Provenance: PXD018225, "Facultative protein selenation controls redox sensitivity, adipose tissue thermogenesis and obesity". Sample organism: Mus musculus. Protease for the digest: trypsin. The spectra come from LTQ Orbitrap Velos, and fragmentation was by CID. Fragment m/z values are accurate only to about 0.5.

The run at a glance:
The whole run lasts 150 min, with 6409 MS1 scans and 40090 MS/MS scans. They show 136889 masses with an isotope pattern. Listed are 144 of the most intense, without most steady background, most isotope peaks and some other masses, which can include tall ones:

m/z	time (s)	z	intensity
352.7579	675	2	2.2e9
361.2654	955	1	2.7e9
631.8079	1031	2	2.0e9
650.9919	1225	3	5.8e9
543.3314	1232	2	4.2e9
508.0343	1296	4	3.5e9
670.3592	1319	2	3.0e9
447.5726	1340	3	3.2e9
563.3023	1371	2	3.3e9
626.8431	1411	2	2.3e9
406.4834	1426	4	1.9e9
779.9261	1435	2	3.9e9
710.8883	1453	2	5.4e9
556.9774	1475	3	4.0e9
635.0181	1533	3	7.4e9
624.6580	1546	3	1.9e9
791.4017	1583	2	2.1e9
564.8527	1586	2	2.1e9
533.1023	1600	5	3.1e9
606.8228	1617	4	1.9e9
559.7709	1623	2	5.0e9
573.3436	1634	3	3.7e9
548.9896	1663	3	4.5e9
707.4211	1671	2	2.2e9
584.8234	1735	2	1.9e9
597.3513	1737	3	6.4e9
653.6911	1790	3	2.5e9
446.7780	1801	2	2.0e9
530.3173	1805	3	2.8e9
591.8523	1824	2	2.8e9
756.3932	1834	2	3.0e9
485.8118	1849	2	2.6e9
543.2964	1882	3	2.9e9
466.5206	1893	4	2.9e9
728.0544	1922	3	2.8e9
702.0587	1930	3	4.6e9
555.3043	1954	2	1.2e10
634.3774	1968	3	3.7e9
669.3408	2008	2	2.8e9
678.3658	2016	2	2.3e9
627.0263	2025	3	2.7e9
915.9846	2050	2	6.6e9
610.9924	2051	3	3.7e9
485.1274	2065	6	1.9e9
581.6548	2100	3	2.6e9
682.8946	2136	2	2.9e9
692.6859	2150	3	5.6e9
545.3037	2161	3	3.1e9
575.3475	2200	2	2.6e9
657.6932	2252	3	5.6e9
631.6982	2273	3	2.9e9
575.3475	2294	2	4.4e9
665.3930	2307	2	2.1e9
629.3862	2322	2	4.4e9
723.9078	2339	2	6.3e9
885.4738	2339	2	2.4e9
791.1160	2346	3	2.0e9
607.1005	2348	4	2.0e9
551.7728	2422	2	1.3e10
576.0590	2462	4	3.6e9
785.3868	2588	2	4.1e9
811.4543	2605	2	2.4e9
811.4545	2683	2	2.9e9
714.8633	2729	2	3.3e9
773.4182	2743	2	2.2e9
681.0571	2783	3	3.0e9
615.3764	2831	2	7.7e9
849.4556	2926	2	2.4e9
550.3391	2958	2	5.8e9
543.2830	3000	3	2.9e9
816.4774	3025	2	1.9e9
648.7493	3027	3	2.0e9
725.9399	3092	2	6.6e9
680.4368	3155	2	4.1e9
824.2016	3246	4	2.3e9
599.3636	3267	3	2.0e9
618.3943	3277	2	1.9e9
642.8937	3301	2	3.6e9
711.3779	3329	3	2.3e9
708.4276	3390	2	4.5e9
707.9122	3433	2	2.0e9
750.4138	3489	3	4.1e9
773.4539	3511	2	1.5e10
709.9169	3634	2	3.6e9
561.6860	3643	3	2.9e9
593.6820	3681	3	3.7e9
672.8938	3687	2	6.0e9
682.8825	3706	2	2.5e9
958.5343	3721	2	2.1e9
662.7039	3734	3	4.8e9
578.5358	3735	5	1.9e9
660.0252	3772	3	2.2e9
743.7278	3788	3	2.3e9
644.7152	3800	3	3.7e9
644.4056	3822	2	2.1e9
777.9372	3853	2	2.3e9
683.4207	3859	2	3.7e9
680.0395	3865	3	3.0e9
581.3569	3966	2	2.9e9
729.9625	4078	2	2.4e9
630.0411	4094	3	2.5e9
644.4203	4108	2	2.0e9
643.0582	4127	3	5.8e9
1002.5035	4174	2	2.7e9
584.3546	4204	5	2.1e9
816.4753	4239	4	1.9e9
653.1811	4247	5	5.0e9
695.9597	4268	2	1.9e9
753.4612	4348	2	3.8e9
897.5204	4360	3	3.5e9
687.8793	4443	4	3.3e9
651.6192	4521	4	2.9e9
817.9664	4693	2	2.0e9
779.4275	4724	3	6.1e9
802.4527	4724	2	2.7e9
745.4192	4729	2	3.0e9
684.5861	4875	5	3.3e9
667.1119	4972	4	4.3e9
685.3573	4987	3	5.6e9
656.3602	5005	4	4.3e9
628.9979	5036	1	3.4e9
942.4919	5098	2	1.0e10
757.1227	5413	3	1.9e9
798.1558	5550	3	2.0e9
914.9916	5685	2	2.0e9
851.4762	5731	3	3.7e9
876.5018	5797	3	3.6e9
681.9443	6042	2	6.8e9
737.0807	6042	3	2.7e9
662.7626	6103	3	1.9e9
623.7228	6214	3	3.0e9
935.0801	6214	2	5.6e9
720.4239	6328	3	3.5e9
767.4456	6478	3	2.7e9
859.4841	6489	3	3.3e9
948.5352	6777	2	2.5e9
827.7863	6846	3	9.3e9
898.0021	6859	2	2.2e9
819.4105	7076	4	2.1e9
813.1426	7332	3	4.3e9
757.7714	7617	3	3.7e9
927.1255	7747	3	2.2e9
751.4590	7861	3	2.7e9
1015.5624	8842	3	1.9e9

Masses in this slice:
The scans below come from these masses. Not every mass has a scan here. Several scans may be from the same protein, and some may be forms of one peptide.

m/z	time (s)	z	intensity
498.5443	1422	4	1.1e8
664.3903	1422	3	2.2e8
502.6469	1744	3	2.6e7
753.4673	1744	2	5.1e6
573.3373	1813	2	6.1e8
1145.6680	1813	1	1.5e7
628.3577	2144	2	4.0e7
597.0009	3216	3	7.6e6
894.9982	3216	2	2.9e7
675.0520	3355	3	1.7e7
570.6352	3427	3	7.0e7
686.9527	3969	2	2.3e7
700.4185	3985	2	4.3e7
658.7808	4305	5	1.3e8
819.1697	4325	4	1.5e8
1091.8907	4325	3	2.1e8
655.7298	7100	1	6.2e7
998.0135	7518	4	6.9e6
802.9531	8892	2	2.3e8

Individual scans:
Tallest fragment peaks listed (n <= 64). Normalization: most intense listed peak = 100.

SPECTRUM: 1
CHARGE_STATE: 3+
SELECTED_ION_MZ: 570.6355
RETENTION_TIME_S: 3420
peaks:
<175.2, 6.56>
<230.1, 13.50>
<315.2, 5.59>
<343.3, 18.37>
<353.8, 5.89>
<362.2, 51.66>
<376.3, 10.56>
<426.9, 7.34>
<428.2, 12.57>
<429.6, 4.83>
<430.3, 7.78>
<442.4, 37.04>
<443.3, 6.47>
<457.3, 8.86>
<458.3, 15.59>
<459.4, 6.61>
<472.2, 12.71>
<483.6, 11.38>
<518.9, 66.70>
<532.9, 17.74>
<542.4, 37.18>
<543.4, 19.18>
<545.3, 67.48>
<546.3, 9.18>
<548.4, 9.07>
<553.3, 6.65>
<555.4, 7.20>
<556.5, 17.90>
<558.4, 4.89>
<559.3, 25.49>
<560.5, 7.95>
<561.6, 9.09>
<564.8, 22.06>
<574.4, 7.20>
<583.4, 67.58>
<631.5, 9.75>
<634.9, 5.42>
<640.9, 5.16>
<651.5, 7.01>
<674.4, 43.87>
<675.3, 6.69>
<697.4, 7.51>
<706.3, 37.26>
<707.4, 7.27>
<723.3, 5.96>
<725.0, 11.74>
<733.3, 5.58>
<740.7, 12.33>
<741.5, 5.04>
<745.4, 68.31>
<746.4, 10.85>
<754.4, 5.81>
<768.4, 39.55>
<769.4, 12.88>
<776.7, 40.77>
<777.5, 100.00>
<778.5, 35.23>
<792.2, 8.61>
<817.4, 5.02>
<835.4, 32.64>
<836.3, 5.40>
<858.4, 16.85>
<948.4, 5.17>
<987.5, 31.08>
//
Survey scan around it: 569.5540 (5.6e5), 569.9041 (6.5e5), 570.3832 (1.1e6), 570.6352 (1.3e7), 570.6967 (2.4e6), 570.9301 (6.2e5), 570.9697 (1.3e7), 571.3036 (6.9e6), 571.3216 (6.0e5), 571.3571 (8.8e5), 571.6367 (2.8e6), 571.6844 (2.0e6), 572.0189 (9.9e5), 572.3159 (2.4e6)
Candidates:
- (tmt)-SLDEAIEFMNRR (prob. 99%)
Protein: Aldehyde dehydrogenase family 3 member B1 (Aldh3b1, Q80VQ0)
Assigned peaks: 175.2 y1, 723.3 y5, 362.2 y5++, 426.9 y6++, 483.6 y7++, 518.9 y8++, 583.4 y9++, 640.9 y10++, 697.4 y11++, 430.3 b2, 545.3 b3, 674.4 b4, 745.4 b5, 858.4 b6, 987.5 b7, 768.4 b11++, 428.2 y3-NH3, 706.3 y5-NH3, 574.4 y9-H2O++, 564.8 precursor-H2O+++, 546.3 b3 13C, 675.3 b4 13C, 707.4 y5-NH3 13C, 746.4 b5 13C

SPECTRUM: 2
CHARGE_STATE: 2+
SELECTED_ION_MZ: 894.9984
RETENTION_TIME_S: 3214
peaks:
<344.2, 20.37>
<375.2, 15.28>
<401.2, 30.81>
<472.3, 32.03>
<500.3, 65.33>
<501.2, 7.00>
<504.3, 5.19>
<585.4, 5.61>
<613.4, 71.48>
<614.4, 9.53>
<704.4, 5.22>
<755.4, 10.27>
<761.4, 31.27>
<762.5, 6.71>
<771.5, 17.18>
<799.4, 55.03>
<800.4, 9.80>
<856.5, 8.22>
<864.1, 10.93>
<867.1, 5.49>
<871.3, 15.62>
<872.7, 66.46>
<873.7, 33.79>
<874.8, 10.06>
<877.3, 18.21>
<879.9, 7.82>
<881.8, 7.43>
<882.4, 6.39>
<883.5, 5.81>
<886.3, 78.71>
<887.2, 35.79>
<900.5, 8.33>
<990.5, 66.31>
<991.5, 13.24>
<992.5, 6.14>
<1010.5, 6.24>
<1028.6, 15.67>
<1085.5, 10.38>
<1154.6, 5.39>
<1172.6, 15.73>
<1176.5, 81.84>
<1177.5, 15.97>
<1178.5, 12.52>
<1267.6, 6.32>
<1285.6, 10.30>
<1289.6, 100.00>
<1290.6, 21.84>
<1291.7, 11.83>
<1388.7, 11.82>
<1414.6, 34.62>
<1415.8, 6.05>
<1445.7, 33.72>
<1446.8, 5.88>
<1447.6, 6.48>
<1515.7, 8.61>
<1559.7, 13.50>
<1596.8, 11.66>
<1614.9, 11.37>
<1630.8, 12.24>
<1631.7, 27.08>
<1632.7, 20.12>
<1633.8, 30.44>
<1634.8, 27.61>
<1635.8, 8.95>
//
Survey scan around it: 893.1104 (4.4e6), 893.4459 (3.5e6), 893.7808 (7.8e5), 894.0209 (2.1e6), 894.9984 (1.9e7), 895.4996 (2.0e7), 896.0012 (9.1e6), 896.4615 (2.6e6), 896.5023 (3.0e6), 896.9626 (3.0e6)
Candidates:
- (tmt)-NGVLWTQGSLETVR (prob. 99%)
Protein: Sialoadhesin (Siglec1, Q62230)
Assigned peaks: 375.2 y3, 504.3 y4, 704.4 y6, 761.4 y7, 990.5 y9, 1176.5 y10, 1289.6 y11, 1388.7 y12, 1445.7 y13, 344.2 b1, 401.2 b2, 500.3 b3, 613.4 b4, 799.4 b5, 900.5 b6, 1028.6 b7, 1085.5 b8, 1172.6 b9, 1285.6 b10, 1414.6 b11, 1515.7 b12, 1614.9 b13, 882.4 b6-H2O, 1010.5 b7-H2O, 1154.6 b9-H2O, 1267.6 b10-H2O, 1596.8 b13-H2O, 472.3 a3, 585.4 a4, 771.5 a5, 886.3 precursor-H2O++, 501.2 b3 13C, 614.4 b4 13C, 762.5 y7 13C, 800.4 b5 13C, 991.5 y9 13C, 1177.5 y10 13C, 1290.6 y11 13C, 1415.8 b11 13C, 1446.8 y13 13C

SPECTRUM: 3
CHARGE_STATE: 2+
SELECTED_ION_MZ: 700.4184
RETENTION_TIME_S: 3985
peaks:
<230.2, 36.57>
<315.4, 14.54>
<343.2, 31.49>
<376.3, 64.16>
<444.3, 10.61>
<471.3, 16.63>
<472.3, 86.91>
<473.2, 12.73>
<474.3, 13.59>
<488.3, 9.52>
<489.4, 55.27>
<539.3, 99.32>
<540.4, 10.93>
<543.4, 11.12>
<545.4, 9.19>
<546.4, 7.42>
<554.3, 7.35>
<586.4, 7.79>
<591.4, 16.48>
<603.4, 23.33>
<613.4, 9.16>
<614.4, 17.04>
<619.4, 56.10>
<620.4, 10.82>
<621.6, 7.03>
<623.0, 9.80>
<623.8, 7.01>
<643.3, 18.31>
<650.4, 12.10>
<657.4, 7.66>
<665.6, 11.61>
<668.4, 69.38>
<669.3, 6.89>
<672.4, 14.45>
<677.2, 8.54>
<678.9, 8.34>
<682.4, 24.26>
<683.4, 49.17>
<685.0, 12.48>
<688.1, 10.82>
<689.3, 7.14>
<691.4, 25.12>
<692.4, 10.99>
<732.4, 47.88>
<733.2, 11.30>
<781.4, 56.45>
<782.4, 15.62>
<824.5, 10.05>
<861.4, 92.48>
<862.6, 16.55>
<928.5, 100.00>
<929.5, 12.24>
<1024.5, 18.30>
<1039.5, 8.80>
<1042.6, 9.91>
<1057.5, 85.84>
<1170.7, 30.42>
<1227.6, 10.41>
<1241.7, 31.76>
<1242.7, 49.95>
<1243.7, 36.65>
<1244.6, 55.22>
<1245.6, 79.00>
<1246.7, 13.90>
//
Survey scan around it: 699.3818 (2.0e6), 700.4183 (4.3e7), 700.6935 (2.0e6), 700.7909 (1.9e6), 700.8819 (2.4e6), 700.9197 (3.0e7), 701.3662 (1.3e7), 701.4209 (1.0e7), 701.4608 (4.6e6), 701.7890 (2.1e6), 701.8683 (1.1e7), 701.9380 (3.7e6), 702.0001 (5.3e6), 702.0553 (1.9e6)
Candidates:
- (tmt)-LEFIEYK(tmt) (prob. 99%)
Protein: E3 ubiquitin-protein ligase DTX3L (Dtx3l, Q3UIR3)
Assigned peaks: 376.3 y1, 539.3 y2, 668.4 y3, 781.4 y4, 928.5 y5, 1057.5 y6, 343.2 b1, 472.3 b2, 619.4 b3, 732.4 b4, 861.4 b5, 1024.5 b6, 650.4 y3-H2O, 315.4 a1, 444.3 a2, 591.4 a3, 691.4 precursor-H2O++, 473.2 b2 13C, 540.4 y2 13C, 620.4 b3 13C, 669.3 y3 13C, 782.4 y4 13C, 862.6 b5 13C, 929.5 y5 13C

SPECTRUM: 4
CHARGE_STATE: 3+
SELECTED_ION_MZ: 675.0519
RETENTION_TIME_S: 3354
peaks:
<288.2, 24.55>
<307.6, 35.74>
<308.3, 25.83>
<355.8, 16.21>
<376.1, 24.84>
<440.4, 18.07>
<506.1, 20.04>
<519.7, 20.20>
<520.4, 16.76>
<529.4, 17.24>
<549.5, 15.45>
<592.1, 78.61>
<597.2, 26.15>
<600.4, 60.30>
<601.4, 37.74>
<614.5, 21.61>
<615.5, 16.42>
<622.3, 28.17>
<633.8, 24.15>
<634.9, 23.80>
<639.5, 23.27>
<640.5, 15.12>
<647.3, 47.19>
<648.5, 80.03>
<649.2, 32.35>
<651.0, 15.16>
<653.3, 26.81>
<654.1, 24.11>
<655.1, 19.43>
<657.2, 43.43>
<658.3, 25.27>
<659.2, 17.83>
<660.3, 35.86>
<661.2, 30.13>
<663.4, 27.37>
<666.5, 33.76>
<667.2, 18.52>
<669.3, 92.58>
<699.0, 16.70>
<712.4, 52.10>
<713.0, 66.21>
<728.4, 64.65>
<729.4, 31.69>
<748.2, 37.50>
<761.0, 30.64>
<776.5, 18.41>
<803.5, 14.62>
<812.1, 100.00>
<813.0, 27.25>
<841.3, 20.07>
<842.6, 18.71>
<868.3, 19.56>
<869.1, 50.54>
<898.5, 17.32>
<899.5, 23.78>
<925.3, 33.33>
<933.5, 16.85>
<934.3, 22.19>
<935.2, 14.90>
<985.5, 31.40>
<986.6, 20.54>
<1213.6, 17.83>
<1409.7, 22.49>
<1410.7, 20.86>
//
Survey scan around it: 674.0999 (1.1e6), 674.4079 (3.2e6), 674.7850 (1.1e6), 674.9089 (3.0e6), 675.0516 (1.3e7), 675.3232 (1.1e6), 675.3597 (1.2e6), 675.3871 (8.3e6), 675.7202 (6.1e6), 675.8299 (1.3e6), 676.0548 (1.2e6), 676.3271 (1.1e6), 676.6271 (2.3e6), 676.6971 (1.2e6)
Candidates:
- (tmt)-RVEPVC(nem)SGLQAQILR (prob. 99%)
Protein: MICOS complex subunit Mic25 (Chchd6, Q91VN4)
Assigned peaks: 288.2 y2, 529.4 y4, 600.4 y5, 728.4 y6, 898.5 y8, 985.5 y9, 1213.6 y10, 657.2 y11++, 1409.7 y12, 614.5 b3, 307.6 b3++, 519.7 b6++, 592.1 b8++, 648.5 b9++, 712.4 b10++, 748.2 b11++, 812.1 b12++, 868.3 b13++, 925.3 b14++, 597.2 b3-NH3, 639.5 b9-H2O++, 669.3 precursor-H2O+++, 729.4 y6 13C, 986.6 y9 13C, 1410.7 y12 13C

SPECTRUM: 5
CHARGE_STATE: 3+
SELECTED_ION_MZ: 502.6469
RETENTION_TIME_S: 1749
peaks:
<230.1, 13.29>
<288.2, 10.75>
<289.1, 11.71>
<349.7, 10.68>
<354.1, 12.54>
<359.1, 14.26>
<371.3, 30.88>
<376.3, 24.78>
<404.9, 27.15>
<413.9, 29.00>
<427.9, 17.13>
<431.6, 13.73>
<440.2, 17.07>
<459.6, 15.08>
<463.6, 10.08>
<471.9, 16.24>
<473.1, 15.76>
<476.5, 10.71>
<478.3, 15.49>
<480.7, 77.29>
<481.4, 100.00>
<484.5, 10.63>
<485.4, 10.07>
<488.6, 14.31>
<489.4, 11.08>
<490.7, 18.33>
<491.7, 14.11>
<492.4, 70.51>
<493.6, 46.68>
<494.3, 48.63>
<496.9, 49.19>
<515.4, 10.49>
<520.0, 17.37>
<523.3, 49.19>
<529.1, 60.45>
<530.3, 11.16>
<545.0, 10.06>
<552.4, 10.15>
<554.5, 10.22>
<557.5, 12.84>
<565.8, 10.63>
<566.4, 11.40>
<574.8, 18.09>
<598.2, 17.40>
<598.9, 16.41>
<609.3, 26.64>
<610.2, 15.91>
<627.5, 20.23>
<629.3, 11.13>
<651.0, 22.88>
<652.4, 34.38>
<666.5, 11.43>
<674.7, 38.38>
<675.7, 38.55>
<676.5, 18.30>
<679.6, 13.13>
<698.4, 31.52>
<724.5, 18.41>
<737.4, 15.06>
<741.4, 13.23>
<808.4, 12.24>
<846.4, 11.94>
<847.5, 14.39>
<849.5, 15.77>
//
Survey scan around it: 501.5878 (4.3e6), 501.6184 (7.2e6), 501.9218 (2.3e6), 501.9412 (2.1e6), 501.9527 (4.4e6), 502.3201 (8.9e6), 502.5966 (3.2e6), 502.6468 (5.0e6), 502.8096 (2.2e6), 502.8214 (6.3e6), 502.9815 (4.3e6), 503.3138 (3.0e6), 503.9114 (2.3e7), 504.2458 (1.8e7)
Candidates:
- (tmt)-RAAVNIEFK(tmt) (prob. 95%)
Protein: ATP-binding cassette sub-family G member 1 (Abcg1, Q64343)
Assigned peaks: 376.3 y1, 523.3 y2, 652.4 y3, 627.5 b4, 741.4 b5, 371.3 b5++, 427.9 b6++, 492.4 b7++, 565.8 b8++, 440.2 y5++ or b2-NH3, 496.9 precursor-H2O+++

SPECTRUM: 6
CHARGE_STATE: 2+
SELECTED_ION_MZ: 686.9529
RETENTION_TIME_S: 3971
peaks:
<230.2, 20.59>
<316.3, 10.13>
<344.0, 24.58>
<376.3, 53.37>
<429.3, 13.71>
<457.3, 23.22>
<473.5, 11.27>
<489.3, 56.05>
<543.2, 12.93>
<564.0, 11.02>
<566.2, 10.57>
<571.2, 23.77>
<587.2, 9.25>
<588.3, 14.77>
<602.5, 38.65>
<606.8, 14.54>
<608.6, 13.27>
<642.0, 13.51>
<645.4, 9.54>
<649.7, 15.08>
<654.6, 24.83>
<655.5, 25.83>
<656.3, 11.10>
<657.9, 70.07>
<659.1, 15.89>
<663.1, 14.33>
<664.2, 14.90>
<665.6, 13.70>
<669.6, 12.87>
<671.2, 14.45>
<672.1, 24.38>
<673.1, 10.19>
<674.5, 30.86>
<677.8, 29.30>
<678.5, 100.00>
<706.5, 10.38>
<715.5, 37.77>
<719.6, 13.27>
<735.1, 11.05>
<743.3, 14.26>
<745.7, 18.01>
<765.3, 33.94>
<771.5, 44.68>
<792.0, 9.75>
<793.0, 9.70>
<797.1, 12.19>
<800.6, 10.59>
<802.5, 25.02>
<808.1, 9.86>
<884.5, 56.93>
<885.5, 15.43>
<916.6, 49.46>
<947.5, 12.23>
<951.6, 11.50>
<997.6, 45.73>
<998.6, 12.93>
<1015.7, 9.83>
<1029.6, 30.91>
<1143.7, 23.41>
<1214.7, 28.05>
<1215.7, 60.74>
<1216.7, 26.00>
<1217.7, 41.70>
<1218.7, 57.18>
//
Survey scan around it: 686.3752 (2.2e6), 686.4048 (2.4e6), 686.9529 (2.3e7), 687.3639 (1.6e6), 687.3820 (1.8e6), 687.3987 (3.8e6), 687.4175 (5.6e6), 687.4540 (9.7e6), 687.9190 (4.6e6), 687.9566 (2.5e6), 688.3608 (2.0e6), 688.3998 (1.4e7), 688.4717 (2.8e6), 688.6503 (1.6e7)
Candidates:
- (tmt)-NLNSLLLK(tmt) (prob. 99%)
Protein: TRPM8 channel-associated factor 2 (Tcaf2, Q921K8)
Assigned peaks: 376.3 y1, 489.3 y2, 602.5 y3, 715.5 y4, 802.5 y5, 916.6 y6, 1029.6 y7, 344.0 b1, 457.3 b2, 571.2 b3, 771.5 b5, 884.5 b6, 997.6 b7, 316.3 a1, 429.3 a2, 677.8 precursor-H2O++, 885.5 b6 13C, 998.6 b7 13C

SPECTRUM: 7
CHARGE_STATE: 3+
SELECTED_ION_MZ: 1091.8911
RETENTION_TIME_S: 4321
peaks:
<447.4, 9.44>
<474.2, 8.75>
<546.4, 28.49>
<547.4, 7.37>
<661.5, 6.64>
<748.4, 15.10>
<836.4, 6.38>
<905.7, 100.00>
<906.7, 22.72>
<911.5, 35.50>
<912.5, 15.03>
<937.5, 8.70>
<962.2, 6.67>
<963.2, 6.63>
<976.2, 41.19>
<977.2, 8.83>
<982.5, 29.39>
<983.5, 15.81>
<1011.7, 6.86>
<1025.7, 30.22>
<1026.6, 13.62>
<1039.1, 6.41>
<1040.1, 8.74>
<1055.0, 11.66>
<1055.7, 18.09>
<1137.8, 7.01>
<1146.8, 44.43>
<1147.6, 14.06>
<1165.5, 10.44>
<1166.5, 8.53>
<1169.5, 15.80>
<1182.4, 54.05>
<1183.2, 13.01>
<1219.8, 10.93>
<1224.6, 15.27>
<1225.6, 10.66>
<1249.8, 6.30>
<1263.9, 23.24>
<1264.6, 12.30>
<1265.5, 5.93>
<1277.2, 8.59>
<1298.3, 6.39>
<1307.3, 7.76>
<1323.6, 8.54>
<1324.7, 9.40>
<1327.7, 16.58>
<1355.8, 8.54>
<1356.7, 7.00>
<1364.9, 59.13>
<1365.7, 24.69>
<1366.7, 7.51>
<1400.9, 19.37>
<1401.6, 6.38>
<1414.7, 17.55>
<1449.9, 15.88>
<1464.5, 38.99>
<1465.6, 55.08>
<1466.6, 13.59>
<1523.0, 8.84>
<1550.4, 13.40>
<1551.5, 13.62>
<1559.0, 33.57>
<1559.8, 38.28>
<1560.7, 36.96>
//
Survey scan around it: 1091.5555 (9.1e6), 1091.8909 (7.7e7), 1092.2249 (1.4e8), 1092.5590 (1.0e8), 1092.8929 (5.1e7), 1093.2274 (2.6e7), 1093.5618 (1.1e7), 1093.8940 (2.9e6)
Candidates:
- (tmt)-DEFTNTC(nem)PSDK(tmt)EVEIAYSDVAK(tmt) (prob. 99%)
Protein: Chloride intracellular channel protein 4 (Clic4, Q9QYB1)
Assigned peaks: 447.4 y2, 546.4 y3, 661.5 y4, 748.4 y5, 982.5 y7, 1224.6 y9, 1323.6 y10, 905.7 y12++, 1055.0 y15++, 1169.5 y16++, 1219.8 y17++, 1400.9 y20++, 1465.6 y21++, 474.2 b2, 836.4 b5, 937.5 b6, 1165.5 b7, 1464.5 b10, 976.2 b12++, 1025.7 b13++, 1146.8 b15++, 1182.4 b16++, 1263.9 b17++, 1307.3 b18++, 1364.9 b19++, 1449.9 b21++, 1298.3 b18-H2O++, 1355.8 b19-H2O++, 911.5 y6 or b11++, 547.4 y3 13C, 983.5 y7 13C, 1166.5 b7 13C, 1225.6 y9 13C

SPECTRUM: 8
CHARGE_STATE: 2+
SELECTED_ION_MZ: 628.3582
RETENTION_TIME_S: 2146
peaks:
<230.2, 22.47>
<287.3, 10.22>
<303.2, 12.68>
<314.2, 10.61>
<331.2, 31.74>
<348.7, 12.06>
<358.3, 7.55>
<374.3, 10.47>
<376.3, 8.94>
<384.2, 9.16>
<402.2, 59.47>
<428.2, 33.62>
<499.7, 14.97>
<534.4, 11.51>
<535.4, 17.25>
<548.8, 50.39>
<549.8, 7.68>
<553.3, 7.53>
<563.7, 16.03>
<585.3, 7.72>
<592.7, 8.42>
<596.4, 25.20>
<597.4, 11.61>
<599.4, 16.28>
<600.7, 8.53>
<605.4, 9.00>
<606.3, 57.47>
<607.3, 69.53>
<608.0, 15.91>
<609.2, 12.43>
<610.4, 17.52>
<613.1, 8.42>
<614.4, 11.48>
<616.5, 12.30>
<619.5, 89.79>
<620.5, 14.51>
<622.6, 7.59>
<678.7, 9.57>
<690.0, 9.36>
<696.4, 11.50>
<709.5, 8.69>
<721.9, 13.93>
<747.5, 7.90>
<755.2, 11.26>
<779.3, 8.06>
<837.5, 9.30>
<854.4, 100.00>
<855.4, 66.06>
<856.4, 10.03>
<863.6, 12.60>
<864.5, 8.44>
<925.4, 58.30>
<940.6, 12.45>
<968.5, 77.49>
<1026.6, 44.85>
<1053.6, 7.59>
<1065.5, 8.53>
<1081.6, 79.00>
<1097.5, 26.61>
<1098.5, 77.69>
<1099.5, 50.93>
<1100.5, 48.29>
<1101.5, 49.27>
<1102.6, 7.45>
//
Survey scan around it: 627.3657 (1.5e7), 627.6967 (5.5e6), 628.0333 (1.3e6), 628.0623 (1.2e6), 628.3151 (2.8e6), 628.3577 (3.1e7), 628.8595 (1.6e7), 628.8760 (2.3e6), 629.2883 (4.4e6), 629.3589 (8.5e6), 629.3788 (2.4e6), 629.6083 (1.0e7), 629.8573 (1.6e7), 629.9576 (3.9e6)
Candidates:
- (tmt)-TAPQC(nem)LLR (prob. 99%)
Protein: Ubiquitin-conjugating enzyme E2 Z (Ube2z, Q3UE37)
Assigned peaks: 854.4 y6, 428.2 y6++, 925.4 y7, 331.2 b1, 402.2 b2, 968.5 b6, 1081.6 b7, 303.2 a1, 374.3 a2, 599.4 a4, 1053.6 a7, 384.2 b2-H2O or y3-NH3, 837.5 b5-H2O or y6-NH3, 619.5 precursor-H2O++

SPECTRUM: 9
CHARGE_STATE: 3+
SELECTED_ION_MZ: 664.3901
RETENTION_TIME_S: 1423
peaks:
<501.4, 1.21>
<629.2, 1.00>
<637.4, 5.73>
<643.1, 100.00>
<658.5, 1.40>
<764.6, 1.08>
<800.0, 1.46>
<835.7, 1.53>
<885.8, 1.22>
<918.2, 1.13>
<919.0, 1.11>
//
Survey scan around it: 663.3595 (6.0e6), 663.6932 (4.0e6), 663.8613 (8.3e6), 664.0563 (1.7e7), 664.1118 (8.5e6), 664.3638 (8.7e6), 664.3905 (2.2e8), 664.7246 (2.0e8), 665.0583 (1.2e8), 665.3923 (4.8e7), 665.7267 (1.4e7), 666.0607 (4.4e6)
Candidates:
- (tmt)-K(tmt)REELSNVLAAM(ox)R (prob. 90%)
Protein: Large ribosomal subunit protein eL36 (Rpl36, P47964)
Assigned peaks: none

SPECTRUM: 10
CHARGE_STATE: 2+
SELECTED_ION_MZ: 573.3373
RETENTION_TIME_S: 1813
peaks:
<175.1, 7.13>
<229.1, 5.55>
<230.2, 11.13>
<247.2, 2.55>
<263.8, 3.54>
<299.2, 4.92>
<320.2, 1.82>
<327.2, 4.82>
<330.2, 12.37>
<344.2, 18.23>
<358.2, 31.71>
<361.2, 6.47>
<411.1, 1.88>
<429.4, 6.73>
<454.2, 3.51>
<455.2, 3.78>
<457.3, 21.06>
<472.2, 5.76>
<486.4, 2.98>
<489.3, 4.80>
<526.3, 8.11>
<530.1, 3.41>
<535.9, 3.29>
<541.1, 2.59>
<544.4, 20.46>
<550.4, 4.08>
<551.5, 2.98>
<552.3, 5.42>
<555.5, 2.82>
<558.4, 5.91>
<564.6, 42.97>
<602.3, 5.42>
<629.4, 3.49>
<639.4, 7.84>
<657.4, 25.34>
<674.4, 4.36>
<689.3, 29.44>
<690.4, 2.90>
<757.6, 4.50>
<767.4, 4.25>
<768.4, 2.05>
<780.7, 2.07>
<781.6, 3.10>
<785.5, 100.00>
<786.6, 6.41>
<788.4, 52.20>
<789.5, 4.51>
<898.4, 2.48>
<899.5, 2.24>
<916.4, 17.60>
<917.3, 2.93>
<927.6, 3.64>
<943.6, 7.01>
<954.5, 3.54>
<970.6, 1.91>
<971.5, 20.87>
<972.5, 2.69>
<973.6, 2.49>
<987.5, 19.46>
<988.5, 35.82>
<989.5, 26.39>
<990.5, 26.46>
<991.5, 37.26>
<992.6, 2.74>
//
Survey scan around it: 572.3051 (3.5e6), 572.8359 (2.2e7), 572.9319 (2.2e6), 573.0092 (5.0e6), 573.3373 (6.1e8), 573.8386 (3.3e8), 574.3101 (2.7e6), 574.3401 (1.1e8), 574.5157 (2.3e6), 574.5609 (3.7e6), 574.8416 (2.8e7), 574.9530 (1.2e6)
Candidates:
- (tmt)-QVSLQWR (prob. 99%)
Protein: Sialoadhesin (Siglec1, Q62230)
Assigned peaks: 175.1 y1, 361.2 y2, 489.3 y3, 602.3 y4, 689.3 y5, 788.4 y6, 358.2 b1, 457.3 b2, 544.4 b3, 657.4 b4, 785.5 b5, 971.5 b6, 344.2 y2-NH3, 472.2 y3-NH3, 526.3 b3-H2O, 639.4 b4-H2O, 767.4 b5-H2O, 954.5 b6-NH3, 330.2 a1, 429.4 a2, 629.4 a4, 943.6 a6, 564.6 precursor-H2O++, 690.4 y5 13C, 786.6 b5 13C, 789.5 y6 13C, 972.5 b6 13C

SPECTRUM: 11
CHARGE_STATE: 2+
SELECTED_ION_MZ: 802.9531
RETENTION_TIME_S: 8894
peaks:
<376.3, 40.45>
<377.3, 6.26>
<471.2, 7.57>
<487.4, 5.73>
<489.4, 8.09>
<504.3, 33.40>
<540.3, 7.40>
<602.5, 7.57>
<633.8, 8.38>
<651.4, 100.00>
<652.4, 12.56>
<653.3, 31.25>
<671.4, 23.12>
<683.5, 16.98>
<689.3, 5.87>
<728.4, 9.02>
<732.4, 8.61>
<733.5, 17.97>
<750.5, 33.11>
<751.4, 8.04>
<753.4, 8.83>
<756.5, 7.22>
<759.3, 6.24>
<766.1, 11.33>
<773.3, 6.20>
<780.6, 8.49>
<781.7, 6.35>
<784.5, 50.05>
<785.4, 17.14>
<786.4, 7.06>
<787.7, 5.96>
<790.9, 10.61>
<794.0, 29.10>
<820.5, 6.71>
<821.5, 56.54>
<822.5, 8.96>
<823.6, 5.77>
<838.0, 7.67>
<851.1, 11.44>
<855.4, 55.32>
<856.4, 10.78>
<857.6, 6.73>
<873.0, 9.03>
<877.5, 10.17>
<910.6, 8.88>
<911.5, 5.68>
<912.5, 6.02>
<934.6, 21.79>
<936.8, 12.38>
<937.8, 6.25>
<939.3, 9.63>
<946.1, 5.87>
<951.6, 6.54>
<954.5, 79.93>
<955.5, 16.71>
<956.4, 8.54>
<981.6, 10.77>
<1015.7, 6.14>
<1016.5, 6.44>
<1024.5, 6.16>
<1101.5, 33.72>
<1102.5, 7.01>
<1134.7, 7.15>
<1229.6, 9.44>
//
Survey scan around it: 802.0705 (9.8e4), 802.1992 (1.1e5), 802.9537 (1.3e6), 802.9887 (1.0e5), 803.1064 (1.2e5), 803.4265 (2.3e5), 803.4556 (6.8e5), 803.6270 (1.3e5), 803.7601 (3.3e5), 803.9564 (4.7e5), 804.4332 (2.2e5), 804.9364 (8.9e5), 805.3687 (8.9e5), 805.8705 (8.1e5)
Candidates:
- C(nem)IESLIAVFQK(tmt) (prob. 99%)
Protein: Protein S100-A11 (S100a11, P50543)
Assigned peaks: 376.3 y1, 504.3 y2, 651.4 y3, 750.5 y4, 821.5 y5, 934.6 y6, 1134.7 y8, 471.2 b3, 671.4 b5, 784.5 b6, 855.4 b7, 954.5 b8, 1101.5 b9, 1229.6 b10, 487.4 y2-NH3, 732.4 y4-H2O, 733.5 y4-NH3, 540.3 b4-H2O, 653.3 b5-H2O, 756.5 a6, 794.0 precursor-H2O++, 377.3 y1 13C, 652.4 y3 13C, 751.4 y4 13C, 785.4 b6 13C, 822.5 y5 13C, 856.4 b7 13C, 955.5 b8 13C, 1102.5 b9 13C

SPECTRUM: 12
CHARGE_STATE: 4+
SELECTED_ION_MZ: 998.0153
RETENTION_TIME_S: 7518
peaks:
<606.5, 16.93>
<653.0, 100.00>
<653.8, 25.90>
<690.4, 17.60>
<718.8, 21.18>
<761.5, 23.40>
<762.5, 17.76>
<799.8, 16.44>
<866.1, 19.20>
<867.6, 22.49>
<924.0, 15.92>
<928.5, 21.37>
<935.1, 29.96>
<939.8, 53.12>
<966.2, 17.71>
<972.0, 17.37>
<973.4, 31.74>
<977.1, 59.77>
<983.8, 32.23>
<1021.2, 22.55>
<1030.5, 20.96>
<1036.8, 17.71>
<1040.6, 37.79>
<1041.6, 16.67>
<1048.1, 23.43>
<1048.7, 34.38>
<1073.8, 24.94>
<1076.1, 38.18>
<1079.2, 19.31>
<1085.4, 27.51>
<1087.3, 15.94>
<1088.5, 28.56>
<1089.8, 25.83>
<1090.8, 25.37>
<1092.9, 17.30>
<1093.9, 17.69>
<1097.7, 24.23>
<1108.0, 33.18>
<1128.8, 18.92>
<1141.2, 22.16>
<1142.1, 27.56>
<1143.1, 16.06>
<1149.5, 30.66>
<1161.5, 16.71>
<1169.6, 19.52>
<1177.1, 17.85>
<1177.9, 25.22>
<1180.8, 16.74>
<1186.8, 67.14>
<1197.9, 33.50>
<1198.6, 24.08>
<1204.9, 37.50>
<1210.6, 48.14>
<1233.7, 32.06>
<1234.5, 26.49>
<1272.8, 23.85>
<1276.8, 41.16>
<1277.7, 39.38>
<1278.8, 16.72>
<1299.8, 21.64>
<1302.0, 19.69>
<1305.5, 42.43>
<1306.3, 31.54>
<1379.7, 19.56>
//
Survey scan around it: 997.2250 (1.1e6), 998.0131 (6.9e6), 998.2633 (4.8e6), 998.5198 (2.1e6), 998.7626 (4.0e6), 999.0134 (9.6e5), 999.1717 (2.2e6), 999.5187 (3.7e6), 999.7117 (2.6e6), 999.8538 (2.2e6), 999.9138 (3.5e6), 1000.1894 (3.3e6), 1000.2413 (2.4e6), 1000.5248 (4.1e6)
Candidates:
- (tmt)-VWPPADRGPVPSTSGLSSEMLASGPIEGC(nem)PLLAGER picked at isotope +1 (prob. 90%)
Protein: Ubiquitin carboxyl-terminal hydrolase 19 (Usp19, Q3UJD6)
Assigned peaks: 1040.6 y9, 1169.6 y10, 1379.7 y12, 690.4 y12++, 653.0 b10++, 924.0 b16++, 1141.2 b20++, 1197.9 b21++, 1276.8 b23++, 1305.5 b24++, 1041.6 y9 13C

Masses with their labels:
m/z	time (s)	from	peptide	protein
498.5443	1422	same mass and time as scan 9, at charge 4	(tmt)-K(tmt)REELSNVLAAM(ox)R	Rpl36
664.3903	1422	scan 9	(tmt)-K(tmt)REELSNVLAAM(ox)R	Rpl36
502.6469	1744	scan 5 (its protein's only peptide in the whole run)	(tmt)-RAAVNIEFK(tmt)	Abcg1 (rests on one peptide)
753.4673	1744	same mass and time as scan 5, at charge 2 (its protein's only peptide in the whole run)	(tmt)-RAAVNIEFK(tmt)	Abcg1 (rests on one peptide)
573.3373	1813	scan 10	(tmt)-QVSLQWR	Siglec1
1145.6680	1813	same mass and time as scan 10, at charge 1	(tmt)-QVSLQWR	Siglec1
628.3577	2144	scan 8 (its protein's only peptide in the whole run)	(tmt)-TAPQC(nem)LLR	Ube2z (rests on one peptide)
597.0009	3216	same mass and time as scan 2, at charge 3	(tmt)-NGVLWTQGSLETVR	Siglec1
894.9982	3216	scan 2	(tmt)-NGVLWTQGSLETVR	Siglec1
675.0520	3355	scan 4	(tmt)-RVEPVC(nem)SGLQAQILR	Chchd6
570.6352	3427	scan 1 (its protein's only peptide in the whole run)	(tmt)-SLDEAIEFMNRR	Aldh3b1 (rests on one peptide)
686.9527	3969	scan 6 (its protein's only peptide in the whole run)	(tmt)-NLNSLLLK(tmt)	Tcaf2 (rests on one peptide)
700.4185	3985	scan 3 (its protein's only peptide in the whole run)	(tmt)-LEFIEYK(tmt)	Dtx3l (rests on one peptide)
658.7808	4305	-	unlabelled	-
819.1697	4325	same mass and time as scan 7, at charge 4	(tmt)-DEFTNTC(nem)PSDK(tmt)EVEIAYSDVAK(tmt)	Clic4
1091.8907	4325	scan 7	(tmt)-DEFTNTC(nem)PSDK(tmt)EVEIAYSDVAK(tmt)	Clic4
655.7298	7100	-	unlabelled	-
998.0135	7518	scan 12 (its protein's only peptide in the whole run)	(tmt)-VWPPADRGPVPSTSGLSSEMLASGPIEGC(nem)PLLAGER picked at isotope +1	Usp19 (rests on one peptide)
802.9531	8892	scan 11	C(nem)IESLIAVFQK(tmt)	S100a11

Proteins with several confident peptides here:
- Scans 2 and 10: 2 peptides of Sialoadhesin (Siglec1, Q62230). These scans cover residues 171-177 and 743-756 of its 1695 residues.